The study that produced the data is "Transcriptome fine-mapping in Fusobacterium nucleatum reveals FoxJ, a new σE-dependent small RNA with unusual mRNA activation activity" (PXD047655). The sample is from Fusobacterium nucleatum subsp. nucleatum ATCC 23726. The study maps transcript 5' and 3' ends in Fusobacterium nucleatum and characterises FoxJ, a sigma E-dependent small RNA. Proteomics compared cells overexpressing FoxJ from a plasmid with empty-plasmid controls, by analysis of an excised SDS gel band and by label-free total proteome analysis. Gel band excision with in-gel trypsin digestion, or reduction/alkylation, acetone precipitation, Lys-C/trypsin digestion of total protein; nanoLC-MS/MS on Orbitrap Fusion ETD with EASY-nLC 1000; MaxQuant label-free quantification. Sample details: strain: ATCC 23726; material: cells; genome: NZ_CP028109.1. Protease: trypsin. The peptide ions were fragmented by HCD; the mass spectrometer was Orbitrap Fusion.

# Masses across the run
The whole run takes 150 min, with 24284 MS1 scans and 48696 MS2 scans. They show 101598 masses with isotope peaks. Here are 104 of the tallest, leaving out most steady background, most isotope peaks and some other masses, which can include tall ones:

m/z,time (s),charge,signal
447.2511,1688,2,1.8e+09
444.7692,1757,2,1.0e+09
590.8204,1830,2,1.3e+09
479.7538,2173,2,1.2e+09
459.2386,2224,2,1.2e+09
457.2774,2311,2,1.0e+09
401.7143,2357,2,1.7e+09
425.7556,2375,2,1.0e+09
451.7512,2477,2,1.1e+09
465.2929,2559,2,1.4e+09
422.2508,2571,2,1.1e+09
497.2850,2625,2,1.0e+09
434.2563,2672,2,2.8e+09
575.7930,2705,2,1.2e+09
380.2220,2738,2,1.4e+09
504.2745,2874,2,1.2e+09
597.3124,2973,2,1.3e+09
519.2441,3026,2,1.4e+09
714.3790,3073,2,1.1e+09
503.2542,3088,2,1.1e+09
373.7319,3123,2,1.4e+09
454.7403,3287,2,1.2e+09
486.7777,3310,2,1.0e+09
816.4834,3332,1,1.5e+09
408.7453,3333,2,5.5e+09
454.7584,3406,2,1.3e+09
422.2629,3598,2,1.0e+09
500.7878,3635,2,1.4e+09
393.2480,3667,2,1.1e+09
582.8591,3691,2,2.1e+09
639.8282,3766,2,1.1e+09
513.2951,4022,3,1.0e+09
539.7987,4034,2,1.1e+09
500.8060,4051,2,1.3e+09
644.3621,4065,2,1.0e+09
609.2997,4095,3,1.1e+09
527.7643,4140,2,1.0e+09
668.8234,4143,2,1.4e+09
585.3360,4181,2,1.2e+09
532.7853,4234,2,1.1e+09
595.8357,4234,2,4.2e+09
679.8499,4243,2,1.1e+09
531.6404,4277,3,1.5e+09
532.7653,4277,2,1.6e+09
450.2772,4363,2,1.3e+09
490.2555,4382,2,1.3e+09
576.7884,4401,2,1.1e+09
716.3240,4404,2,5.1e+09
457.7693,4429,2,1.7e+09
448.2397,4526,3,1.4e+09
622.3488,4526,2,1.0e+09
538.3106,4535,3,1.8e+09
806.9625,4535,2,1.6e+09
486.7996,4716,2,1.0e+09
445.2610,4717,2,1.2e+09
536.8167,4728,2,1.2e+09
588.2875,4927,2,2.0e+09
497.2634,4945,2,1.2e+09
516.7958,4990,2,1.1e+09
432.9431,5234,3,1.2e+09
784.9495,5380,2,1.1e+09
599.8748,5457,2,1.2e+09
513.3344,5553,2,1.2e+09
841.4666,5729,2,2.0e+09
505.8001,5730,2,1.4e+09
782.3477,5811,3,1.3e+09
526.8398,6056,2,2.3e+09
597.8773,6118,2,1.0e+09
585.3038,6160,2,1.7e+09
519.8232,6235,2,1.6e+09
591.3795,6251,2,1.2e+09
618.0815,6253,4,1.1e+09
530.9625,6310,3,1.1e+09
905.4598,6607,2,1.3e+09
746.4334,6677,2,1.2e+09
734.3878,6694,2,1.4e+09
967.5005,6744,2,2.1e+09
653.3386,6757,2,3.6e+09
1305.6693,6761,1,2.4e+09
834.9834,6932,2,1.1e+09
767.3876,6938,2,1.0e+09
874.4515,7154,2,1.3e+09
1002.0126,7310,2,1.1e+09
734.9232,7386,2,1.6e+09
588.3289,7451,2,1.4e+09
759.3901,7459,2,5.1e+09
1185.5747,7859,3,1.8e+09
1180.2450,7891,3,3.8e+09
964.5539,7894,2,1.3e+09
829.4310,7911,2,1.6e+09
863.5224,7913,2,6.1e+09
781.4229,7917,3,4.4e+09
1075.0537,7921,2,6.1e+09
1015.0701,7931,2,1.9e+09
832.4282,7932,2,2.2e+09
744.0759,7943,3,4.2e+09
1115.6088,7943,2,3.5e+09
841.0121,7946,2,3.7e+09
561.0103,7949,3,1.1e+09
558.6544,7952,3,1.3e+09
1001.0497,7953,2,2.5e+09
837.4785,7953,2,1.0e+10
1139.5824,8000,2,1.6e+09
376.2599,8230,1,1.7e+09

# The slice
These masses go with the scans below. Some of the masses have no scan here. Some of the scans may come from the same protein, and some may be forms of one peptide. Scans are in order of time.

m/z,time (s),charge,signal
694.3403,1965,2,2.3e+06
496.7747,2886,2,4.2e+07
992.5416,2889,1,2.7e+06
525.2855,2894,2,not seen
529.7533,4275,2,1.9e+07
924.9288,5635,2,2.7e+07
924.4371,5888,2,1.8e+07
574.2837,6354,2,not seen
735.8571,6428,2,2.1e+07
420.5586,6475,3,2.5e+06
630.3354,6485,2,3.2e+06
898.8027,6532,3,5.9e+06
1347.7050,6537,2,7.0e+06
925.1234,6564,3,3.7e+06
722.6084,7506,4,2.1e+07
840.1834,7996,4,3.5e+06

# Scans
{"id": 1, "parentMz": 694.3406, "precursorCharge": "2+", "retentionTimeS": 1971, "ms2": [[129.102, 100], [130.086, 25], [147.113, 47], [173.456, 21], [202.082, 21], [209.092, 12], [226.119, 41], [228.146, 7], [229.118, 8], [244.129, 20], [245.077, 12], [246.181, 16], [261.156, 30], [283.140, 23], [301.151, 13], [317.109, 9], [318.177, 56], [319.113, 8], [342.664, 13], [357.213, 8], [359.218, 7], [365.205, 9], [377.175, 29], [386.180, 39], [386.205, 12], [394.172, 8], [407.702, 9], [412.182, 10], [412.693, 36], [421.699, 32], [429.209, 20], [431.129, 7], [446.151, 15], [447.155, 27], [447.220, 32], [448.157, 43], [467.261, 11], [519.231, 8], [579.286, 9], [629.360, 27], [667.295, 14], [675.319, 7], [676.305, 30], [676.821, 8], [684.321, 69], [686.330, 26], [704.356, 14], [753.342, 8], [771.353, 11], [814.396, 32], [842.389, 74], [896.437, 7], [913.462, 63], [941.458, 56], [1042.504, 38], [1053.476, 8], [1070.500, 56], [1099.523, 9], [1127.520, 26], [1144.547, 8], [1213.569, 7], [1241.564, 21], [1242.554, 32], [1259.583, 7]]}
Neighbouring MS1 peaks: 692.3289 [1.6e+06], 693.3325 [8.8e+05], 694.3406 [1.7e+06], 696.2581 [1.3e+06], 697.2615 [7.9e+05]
Best hit: RAHGFDSAVEGNK (prob. 0.99)
Annotated peaks:
y1-H2O: 129.102
y1-NH3: 130.086
y1: 147.113
b2: 228.146
int VE: 229.118
y2-NH3: 244.129
y2: 261.156
y3-NH3: 301.151
y3: 318.177
b6²⁺: 342.664
b3: 365.205
b7-H2O²⁺: 377.175
b7²⁺: 386.180
b8-H2O²⁺: 412.693
b8²⁺: 421.699
y4-H2O: 429.209
y4: 447.220
b6-NH3: 667.295
b6: 684.321
y7: 704.356
b7-H2O: 753.342
b7: 771.353
a8: 814.396
b8: 842.389
a9: 913.462
b9: 941.458
a10: 1042.504
b10-NH3: 1053.476
b10: 1070.500
a11: 1099.523
b11: 1127.520
y12-H2O: 1213.569
b12: 1241.564

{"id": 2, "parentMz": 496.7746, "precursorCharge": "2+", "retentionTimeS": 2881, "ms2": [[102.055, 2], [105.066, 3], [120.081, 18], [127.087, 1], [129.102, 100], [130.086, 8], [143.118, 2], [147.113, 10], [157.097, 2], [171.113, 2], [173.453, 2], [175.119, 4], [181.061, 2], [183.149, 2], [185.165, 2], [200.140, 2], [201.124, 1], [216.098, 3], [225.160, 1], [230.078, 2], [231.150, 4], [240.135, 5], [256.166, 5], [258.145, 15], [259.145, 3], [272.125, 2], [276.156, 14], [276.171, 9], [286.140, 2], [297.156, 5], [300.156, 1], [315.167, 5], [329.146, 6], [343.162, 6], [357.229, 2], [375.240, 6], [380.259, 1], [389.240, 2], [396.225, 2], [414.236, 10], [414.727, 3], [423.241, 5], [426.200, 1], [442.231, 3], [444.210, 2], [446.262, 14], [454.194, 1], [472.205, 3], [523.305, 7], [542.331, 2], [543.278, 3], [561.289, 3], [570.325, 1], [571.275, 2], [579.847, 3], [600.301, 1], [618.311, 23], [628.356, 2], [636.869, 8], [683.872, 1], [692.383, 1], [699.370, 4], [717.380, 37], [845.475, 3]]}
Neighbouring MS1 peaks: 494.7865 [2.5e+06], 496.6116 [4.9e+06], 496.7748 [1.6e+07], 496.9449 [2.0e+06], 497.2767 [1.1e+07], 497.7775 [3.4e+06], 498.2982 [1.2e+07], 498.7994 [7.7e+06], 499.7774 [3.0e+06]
Best hit: FKVGDGIEK (prob. 0.99)
Annotated peaks:
E immonium: 102.055
F immonium: 120.081
y1-H2O: 129.102
y1-NH3: 130.086
int GI-CO: 143.118
y1: 147.113
int VG: 157.097
int GI: 171.113
int GDG: 230.078
y2-H2O: 258.145
b2-NH3: 259.145
int VGD: 272.125
y2: 276.156
b2: 276.171
int DGI: 286.140
int GIE: 300.156
int VGDG: 329.146
int GDGI: 343.162
b3-H2O: 357.229
b3: 375.240
y3: 389.240
y8-H2O²⁺: 414.236
y8-NH3²⁺: 414.727
y8²⁺: 423.241
y4: 446.262
y5-H2O: 543.278
y5: 561.289
y6-H2O: 600.301
y6: 618.311
y8: 845.475

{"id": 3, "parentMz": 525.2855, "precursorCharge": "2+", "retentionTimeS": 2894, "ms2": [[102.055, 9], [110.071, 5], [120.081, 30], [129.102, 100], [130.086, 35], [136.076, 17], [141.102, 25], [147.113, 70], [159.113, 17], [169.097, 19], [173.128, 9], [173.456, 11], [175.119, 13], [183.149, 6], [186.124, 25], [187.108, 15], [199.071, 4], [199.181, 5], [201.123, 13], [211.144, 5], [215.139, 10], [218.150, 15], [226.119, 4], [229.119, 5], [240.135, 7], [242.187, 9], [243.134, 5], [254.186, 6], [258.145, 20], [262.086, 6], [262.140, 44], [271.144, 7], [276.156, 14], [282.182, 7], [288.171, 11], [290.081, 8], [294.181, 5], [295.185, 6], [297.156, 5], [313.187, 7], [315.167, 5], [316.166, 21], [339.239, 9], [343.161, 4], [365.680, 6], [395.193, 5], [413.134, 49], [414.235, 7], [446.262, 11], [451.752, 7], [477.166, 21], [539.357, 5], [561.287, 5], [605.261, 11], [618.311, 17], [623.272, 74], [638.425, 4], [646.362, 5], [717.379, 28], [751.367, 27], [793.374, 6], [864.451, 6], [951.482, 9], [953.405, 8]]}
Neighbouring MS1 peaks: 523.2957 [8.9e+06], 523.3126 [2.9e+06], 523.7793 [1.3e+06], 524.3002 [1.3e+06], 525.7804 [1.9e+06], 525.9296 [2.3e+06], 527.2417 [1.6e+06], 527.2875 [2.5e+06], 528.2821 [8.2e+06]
Relative to scan 2, the neutral mass is about 57.02 Da heavier. The peaks in common include that scan's y1, y2, y4, y5 and y6. Shifted by that mass, divided by the ion's charge: that scan's y8²⁺ to 451.752.
Best hit: FK[Carbamidomethyl]VGDGIEK (prob. 0.65); alternatively [Carbamidomethyl]-FKVGDGIEK (prob. 0.25)
The fragments leave the site open.
Annotated peaks, assuming the first:
E immonium: 102.055
F immonium: 120.081
y1-H2O: 129.102
y1-NH3: 130.086
y1: 147.113
y2-H2O: 258.145
y2: 276.156
b2-NH3: 316.166
int GDGI: 343.161
y4: 446.262
y8²⁺: 451.752
y5: 561.287
y6: 618.311
y7: 717.379

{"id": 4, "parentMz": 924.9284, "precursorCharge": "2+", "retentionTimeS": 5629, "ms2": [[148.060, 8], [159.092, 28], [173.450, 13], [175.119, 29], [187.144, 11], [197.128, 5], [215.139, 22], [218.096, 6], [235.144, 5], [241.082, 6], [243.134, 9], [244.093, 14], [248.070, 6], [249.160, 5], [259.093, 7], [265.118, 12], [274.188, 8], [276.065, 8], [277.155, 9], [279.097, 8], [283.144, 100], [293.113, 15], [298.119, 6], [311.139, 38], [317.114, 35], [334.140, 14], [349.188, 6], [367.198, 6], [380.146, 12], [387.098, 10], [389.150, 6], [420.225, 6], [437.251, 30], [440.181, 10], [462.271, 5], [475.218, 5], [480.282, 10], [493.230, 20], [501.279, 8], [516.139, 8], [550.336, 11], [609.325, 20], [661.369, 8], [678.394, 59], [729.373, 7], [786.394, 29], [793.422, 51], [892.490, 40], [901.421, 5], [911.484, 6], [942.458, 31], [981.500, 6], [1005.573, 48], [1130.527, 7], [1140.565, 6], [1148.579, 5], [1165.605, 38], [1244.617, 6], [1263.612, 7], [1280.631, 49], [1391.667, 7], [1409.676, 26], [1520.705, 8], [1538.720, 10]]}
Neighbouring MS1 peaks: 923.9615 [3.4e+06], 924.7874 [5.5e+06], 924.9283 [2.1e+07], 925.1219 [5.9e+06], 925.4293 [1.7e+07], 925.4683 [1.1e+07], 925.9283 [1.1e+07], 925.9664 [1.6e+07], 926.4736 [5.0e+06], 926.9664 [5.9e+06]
Best hit: FYEEN[Deamidated]C[Carbamidomethyl]LVDQIYVR (prob. 0.99)
Annotated peaks:
y1: 175.119
int EE-H2O: 241.082
int DQ: 244.093
int N[Deamidated]C[Carbamidomethyl]-CO: 248.070
int IY-CO: 249.160
int EE: 259.093
int YE-CO: 265.118
y2: 274.188
int N[Deamidated]C[Carbamidomethyl]: 276.065
int IY: 277.155
a2: 283.144
int YE: 293.113
b2: 311.139
int N[Deamidated]C[Carbamidomethyl]L: 389.150
y3-NH3: 420.225
y3: 437.251
b3: 440.181
y4: 550.336
y5-NH3: 661.369
y5: 678.394
y6: 793.422
y7: 892.490
y8: 1005.573
y9-NH3: 1148.579
y9: 1165.605
y10-NH3: 1263.612
y10: 1280.631
y11-H2O: 1391.667
y11: 1409.676
y12-H2O: 1520.705
y12: 1538.720

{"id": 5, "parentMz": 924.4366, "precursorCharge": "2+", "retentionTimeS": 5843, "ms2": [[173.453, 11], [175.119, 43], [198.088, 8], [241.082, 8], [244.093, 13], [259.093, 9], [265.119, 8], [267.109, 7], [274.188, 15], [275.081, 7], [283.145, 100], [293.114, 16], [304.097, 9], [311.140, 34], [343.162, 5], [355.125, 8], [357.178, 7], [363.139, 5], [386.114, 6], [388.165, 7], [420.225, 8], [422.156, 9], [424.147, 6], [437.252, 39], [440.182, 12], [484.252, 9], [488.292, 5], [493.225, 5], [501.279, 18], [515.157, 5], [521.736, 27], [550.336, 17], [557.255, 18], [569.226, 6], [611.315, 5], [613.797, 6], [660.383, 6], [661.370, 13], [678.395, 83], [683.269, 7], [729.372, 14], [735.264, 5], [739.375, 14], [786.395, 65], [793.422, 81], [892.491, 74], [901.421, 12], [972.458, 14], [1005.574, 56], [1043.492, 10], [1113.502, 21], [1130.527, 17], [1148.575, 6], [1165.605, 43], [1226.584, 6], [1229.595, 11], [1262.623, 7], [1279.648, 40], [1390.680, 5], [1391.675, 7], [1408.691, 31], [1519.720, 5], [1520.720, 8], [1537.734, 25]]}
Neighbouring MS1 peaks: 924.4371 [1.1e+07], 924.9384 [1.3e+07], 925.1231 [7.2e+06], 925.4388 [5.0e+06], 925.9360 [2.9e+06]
Against scan 4, this peptide measures about 0.98 Da lighter. Recurring here: that scan's y2, y3, y4, y5, y6, y7, y8 and y9. Moved by the same mass: that scan's y10 to 1279.648, y11 to 1408.691, y12 to 1537.734.
Best hit: FYEENC[Carbamidomethyl]LVDQIYVR (prob. 0.99)
Annotated peaks:
y1: 175.119
int EE-H2O: 241.082
int EN: 244.093
int EE: 259.093
int YE-CO: 265.119
y2: 274.188
int NC[Carbamidomethyl]: 275.081
a2: 283.145
int YE: 293.114
b2: 311.140
int VDQ: 343.162
int DQI: 357.178
int NC[Carbamidomethyl]L: 388.165
y3-NH3: 420.225
int YEE: 422.156
y3: 437.252
b3: 440.182
y4: 550.336
b4: 569.226
y5-NH3: 661.370
y5: 678.395
b5: 683.269
y6: 793.422
y7: 892.491
y8: 1005.574
y9-NH3: 1148.575
y9: 1165.605
y10-NH3: 1262.623
y10: 1279.648
y11-H2O: 1390.680
y11-NH3: 1391.675
y11: 1408.691
y12-H2O: 1519.720
y12-NH3: 1520.720
y12: 1537.734

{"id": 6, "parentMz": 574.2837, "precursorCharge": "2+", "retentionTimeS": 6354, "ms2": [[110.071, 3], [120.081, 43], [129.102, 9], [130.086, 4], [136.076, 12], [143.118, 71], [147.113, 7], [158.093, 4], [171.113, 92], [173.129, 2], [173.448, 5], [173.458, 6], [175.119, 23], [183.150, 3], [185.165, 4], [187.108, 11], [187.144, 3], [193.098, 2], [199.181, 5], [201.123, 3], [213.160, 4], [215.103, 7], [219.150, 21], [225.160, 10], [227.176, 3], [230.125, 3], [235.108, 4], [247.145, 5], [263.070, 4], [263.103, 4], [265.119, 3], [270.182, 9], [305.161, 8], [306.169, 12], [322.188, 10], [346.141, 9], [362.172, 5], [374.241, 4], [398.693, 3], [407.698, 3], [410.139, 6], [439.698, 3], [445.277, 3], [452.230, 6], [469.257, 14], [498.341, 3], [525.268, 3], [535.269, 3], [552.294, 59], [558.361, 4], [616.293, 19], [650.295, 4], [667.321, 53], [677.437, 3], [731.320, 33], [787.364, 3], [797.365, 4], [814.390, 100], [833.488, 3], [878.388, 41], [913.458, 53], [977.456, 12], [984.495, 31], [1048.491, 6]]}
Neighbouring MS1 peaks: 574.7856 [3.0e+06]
Best hit: VAVFDM[Oxidation]FFR (prob. 0.99)
Annotated peaks:
F immonium: 120.081
a2: 143.118
y1-NH3: 158.093
b2: 171.113
y1: 175.119
int VF-CO: 219.150
int FD-CO: 235.108
int VF: 247.145
int DM[Oxidation]: 263.070
int FD: 263.103
b3: 270.182
y2-NH3: 305.161
y2: 322.188
int VFD: 362.172
y6-CH4SO²⁺: 407.698
int FDM[Oxidation]: 410.139
y6²⁺: 439.698
y3-NH3: 452.230
y3: 469.257
y4-CH4SO: 552.294
y4: 616.293
y5-CH4SO: 667.321
y5: 731.320
y6-CH4SO: 814.390
y6: 878.388
y7-CH4SO: 913.458
y7: 977.456
y8-CH4SO: 984.495
y8: 1048.491

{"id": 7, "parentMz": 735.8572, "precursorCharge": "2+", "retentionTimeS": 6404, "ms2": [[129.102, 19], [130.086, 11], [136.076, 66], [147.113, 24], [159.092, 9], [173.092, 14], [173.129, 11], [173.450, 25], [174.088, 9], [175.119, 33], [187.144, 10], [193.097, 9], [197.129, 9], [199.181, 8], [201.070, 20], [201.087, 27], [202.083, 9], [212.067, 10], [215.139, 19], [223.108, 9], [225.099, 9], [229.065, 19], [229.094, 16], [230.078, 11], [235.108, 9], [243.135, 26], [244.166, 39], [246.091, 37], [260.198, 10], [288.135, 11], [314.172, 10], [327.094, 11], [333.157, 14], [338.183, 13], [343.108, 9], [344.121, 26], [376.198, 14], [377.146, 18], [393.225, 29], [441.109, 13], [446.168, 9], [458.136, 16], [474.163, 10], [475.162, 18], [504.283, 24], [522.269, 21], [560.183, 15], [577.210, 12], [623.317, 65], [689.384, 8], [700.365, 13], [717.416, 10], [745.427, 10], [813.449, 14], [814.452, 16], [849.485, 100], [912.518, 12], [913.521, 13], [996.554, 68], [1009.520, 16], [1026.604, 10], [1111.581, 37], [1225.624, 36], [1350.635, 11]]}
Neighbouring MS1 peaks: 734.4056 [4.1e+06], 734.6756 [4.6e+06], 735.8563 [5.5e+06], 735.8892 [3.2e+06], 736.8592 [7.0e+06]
Best hit: MNNDFILTEFAR (prob. 0.99)
Annotated peaks:
y1: 175.119
b2-NH3: 229.065
b2: 246.091
b3-NH3: 343.108
int NND: 344.121
y3-NH3: 376.198
int NDF: 377.146
y3: 393.225
b4-NH3: 458.136
b4: 475.162
y4: 522.269
y5: 623.317
y7: 849.485
y8: 996.554
y9: 1111.581
y10: 1225.624
Likely interfering peptide: EALELVISHLTDK, 2+, precursor 734.41. Ions: y1 147.113, b2 201.087, b3 314.172, y6 700.365, y7 813.449, y8 912.518

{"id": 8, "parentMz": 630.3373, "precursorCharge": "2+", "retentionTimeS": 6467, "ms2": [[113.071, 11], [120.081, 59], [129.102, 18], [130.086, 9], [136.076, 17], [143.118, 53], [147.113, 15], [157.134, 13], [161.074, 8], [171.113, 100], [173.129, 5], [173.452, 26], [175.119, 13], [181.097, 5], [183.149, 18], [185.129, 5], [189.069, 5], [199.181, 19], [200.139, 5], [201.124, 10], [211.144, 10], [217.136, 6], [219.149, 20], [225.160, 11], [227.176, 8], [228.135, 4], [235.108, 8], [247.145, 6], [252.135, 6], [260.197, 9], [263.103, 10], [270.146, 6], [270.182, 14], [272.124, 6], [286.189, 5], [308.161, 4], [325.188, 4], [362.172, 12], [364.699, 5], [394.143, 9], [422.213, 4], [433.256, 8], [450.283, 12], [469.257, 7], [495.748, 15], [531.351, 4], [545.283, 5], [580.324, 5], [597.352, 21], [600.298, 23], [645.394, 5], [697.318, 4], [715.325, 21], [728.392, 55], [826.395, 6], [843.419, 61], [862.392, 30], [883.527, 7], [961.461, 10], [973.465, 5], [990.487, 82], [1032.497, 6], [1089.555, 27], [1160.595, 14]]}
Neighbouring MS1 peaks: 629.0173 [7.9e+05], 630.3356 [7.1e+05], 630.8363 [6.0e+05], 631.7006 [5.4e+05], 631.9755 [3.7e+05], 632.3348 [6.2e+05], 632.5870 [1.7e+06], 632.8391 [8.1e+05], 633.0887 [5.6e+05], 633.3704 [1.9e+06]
Relative to scan 6, the neutral mass is about 112.11 Da heavier. The peaks in common include that scan's b2 and b3. Shifted by that mass, divided by the ion's charge: that scan's y4 to 728.392 (y5 here), y5 to 843.419 (y6 here), y6 to 990.487 (y7 here), y6²⁺ to 495.748 (y7²⁺ here), y7 to 1089.555 (y8 here).
Best hit: VAVFDMFFRK (prob. 0.99)
Annotated peaks:
F immonium: 120.081
y1-H2O: 129.102
y1-NH3: 130.086
a2: 143.118
y1: 147.113
b2: 171.113
int VF-CO: 219.149
int FD-CO: 235.108
int VF: 247.145
int FD: 263.103
b3: 270.182
y2-NH3: 286.189
int VFD: 362.172
y5²⁺: 364.699
int FDM: 394.143
y6²⁺: 422.213
y3-NH3: 433.256
y3: 450.283
y7²⁺: 495.748
y8²⁺: 545.283
y4-NH3: 580.324
y4: 597.352
y5: 728.392
y6-NH3: 826.395
y6: 843.419
y7-NH3: 973.465
y7: 990.487
y8: 1089.555
y9: 1160.595

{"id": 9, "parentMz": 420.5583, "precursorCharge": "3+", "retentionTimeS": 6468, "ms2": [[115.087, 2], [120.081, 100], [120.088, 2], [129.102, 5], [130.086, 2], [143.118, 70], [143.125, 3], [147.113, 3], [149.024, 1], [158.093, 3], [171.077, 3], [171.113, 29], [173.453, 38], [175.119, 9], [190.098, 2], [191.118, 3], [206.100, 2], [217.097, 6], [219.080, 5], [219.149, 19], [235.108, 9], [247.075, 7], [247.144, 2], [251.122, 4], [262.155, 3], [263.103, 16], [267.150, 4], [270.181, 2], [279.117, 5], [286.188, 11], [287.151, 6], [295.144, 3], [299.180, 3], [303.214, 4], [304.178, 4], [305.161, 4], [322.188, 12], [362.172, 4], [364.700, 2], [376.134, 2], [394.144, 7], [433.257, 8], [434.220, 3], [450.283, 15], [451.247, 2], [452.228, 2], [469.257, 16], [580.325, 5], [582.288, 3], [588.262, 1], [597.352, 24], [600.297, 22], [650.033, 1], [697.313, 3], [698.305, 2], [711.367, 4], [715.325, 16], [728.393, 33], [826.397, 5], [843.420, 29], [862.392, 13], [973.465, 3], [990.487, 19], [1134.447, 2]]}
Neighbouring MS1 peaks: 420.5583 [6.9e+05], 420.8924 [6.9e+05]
Same neutral mass as scan 8, at another charge and at about the same time. Shared peaks include that scan's b3, y1, y3, y4, y5, y5²⁺, y6 and y7.
Best hit: VAVFDMFFRK (prob. 0.99)
Annotated peaks:
F immonium: 120.081
y1-H2O: 129.102
y1-NH3: 130.086
a2: 143.118
y1: 147.113
b2: 171.113
int DM-CO: 219.080
int VF-CO: 219.149
int FD-CO: 235.108
int DM: 247.075
int VF: 247.144
int MF-CO: 251.122
int FD: 263.103
int FF-CO: 267.150
b3: 270.181
int MF: 279.117
y2-NH3: 286.188
int FF: 295.144
y4²⁺: 299.180
y2: 303.214
int FR: 304.178
int VFD: 362.172
y5²⁺: 364.700
int FDM: 394.144
y3-NH3: 433.257
y3: 450.283
int FFR: 451.247
y4-NH3: 580.325
int MFFR: 582.288
y4: 597.352
y5-NH3: 711.367
y5: 728.393
y6-NH3: 826.397
y6: 843.420
y7-NH3: 973.465
y7: 990.487

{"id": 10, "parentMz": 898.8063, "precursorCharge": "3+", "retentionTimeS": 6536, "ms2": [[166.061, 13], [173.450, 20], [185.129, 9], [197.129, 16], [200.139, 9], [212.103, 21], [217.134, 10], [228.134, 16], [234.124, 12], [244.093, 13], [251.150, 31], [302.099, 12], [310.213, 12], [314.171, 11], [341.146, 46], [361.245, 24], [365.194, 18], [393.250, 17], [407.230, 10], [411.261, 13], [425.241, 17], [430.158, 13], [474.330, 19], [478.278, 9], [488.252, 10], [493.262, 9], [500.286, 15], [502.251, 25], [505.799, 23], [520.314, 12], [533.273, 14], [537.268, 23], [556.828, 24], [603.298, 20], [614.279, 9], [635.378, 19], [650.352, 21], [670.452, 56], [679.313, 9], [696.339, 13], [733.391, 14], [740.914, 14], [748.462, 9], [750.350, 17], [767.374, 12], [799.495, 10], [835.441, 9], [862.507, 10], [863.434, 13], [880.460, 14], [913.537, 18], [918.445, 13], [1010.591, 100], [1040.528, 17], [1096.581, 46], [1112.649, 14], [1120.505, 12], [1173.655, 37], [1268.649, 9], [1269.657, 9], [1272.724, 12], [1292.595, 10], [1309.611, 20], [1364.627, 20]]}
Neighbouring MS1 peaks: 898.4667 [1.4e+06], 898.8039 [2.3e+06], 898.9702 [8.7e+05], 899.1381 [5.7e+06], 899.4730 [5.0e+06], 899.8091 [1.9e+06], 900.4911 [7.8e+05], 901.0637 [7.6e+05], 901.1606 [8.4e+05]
Best hit: FTGNLYAIQDGEIVYPNEPVITIK (prob. 0.99)
Annotated peaks:
int DGE: 302.099
int PVI: 310.213
int PNE: 341.146
y3: 361.245
int PVIT: 411.261
int QDGE: 430.158
y4: 474.330
y9²⁺: 505.799
b5: 533.273
int PNEPV: 537.268
int PNEPVI: 650.352
y6: 670.452
b6-NH3: 679.313
b6: 696.339
b7-NH3: 750.350
b7: 767.374
y7: 799.495
y15-NH3²⁺: 835.441
b8-NH3: 863.434
b8: 880.460
y8: 913.537
y9: 1010.591
y10: 1173.655
y11: 1272.724
b12: 1309.611

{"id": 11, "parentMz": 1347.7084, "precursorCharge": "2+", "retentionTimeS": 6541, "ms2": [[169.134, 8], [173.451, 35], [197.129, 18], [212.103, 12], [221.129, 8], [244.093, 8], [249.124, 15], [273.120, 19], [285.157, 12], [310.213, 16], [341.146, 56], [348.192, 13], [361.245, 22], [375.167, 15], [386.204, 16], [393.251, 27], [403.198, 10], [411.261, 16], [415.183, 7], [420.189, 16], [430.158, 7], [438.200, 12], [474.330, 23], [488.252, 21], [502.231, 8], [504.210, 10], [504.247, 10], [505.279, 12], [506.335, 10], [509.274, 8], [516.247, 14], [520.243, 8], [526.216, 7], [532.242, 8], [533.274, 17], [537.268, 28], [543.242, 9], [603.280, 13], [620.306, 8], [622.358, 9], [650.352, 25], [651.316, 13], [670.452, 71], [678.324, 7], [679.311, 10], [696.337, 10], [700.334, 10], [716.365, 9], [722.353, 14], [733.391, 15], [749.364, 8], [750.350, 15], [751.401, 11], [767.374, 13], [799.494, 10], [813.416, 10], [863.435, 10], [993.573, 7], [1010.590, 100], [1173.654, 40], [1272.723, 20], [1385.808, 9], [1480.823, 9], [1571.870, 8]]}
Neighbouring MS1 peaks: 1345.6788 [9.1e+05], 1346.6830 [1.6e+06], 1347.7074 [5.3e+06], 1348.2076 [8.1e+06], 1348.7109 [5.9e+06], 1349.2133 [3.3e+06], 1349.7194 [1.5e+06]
The same neutral mass as scan 10, at another charge and at about the same time. Shared peaks include scan 10's b7, y3, y4, y6, y7, y9, y10 and y11.
Best hit: FTGNLYAIQDGEIVYPNEPVITIK (prob. 0.99)
Annotated peaks:
int PV-CO: 169.134
int PV: 197.129
int PN: 212.103
a2: 221.129
int QD: 244.093
b2: 249.124
int TGN: 273.120
int GNL: 285.157
int PVI: 310.213
int PNE: 341.146
int LYA: 348.192
y3: 361.245
int YPN: 375.167
int TGNL: 386.204
int PVIT: 411.261
int DGEI: 415.183
b4: 420.189
int QDGE: 430.158
int PNEP: 438.200
y4: 474.330
int YPNE: 504.210
a5: 505.279
b5-NH3: 516.247
b5: 533.274
int PNEPV: 537.268
int PNEPVI: 650.352
y6: 670.452
b6-H2O: 678.324
b6-NH3: 679.311
b6: 696.337
b7-H2O: 749.364
b7-NH3: 750.350
b7: 767.374
y7: 799.494
b8-NH3: 863.435
y9-NH3: 993.573
y9: 1010.590
y10: 1173.654
y11: 1272.723
y12: 1385.808
y14: 1571.870

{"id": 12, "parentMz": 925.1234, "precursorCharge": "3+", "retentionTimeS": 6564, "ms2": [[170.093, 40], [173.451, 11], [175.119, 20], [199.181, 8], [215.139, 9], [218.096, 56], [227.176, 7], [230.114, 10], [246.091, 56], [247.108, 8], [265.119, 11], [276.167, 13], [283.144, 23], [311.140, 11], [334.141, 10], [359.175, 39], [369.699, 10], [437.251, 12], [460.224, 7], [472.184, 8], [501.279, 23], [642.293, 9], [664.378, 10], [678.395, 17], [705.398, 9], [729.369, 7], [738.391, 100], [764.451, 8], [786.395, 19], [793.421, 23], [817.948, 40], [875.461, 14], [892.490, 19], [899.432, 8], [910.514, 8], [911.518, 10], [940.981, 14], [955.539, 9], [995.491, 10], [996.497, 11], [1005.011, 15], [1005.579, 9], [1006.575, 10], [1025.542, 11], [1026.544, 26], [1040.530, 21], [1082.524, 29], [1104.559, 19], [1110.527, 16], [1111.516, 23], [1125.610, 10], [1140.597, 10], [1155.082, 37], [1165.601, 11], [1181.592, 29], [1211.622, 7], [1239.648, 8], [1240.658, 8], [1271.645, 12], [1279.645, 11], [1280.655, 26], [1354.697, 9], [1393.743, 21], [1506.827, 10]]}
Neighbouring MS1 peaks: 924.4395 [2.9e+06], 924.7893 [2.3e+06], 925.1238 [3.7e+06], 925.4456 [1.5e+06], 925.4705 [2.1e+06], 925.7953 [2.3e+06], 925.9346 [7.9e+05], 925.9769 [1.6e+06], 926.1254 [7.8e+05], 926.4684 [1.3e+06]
Best hit: ILTGKM[Oxidation]HKFYEENC[Carbamidomethyl]LVDQIYVR at M+1 (prob. 0.35); alternatively ILTGKM[Oxidation]HKFYEEN[Deamidated]C[Carbamidomethyl]LVDQIYVR (prob. 0.15)
The extra dalton could be deamidation or an isotope peak.
Annotated peaks, assuming the first:
y1: 175.119
a2: 199.181
b2: 227.176
y3: 437.251
y5: 678.395
y6: 793.421
y7-NH3: 875.461
y7: 892.490
y8: 1005.579
y8 13C: 1006.575
y9: 1165.601
y10: 1279.645
y10 13C: 1280.655

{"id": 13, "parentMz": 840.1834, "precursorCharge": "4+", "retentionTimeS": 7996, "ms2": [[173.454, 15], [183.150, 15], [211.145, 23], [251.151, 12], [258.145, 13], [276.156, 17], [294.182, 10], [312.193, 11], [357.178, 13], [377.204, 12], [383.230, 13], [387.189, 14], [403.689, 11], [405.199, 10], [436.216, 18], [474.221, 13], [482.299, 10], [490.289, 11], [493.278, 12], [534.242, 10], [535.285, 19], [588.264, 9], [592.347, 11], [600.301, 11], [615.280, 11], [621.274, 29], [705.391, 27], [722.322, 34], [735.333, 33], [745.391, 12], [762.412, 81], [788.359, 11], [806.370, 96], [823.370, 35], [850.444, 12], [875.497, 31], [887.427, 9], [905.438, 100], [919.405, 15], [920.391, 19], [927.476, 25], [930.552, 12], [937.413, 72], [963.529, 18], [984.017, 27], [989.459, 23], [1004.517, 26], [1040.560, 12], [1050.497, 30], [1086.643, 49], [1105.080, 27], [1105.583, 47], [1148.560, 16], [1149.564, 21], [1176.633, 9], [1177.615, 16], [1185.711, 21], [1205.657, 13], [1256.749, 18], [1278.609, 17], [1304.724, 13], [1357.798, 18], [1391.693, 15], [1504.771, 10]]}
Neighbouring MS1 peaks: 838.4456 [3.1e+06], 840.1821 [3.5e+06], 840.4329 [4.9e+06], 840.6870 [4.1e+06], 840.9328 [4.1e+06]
Best hit: KTEDGGFAVVSGVQEVIHLIEVLNTTSEEEK (prob. 0.99)
Annotated peaks:
int IH: 251.151
y2-H2O: 258.145
y2: 276.156
int VQE: 357.178
y3-H2O: 387.189
b8²⁺: 403.689
y3: 405.199
b4: 474.221
int HLIE: 493.278
y4: 534.242
b6: 588.264
y5: 621.274
y6: 722.322
b7: 735.333
b8-H2O: 788.359
b8: 806.370
y7: 823.370
b9-H2O: 887.427
b9: 905.438
y8-H2O: 919.405
y8-NH3: 920.391
b18²⁺: 927.476
y8: 937.413
b19²⁺: 984.017
b20²⁺: 1040.560
y9: 1050.497
b21²⁺: 1105.080
y19²⁺: 1105.583
b12: 1148.560
y10: 1149.564
y21²⁺: 1177.615
y11: 1278.609
y12: 1391.693
y13: 1504.771

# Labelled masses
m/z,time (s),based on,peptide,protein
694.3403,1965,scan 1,RAHGFDSAVEGNK,pncB
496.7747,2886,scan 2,FKVGDGIEK,tsf
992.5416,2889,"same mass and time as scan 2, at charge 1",FKVGDGIEK,tsf
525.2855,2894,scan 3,FK[Carbamidomethyl]VGDGIEK (site uncertain),tsf
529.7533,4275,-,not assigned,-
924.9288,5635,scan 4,FYEEN[Deamidated]C[Carbamidomethyl]LVDQIYVR,tsf
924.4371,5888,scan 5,FYEENC[Carbamidomethyl]LVDQIYVR,tsf
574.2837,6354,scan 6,VAVFDM[Oxidation]FFR,pncB
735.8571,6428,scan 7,MNNDFILTEFAR,pncB
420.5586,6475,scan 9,VAVFDMFFRK,pncB
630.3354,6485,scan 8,VAVFDMFFRK,pncB
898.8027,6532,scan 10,FTGNLYAIQDGEIVYPNEPVITIK,pncB
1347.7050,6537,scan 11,FTGNLYAIQDGEIVYPNEPVITIK,pncB
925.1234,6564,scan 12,ILTGKM[Oxidation]HKFYEENC[Carbamidomethyl]LVDQIYVR at M+1 (only a guess),"tsf, if the peptide is right"
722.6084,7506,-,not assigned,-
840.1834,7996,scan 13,KTEDGGFAVVSGVQEVIHLIEVLNTTSEEEK,pncB

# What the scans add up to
- Scans 1, 6, 7, 8, 9, 10, 11 and 13: 6 peptides of Nicotinate phosphoribosyltransferase (pncB, D5RBZ8). These scans cover residues 1-12, 36-75, 97-120 and 166-178 of its 501 residues.
- Scans 2, 3, 4 and 5: 2 peptides of Elongation factor Ts (tsf, Q8R600). These scans cover residues 239-252 and 274-282 of its 297 residues. Scan 12 may belong here too.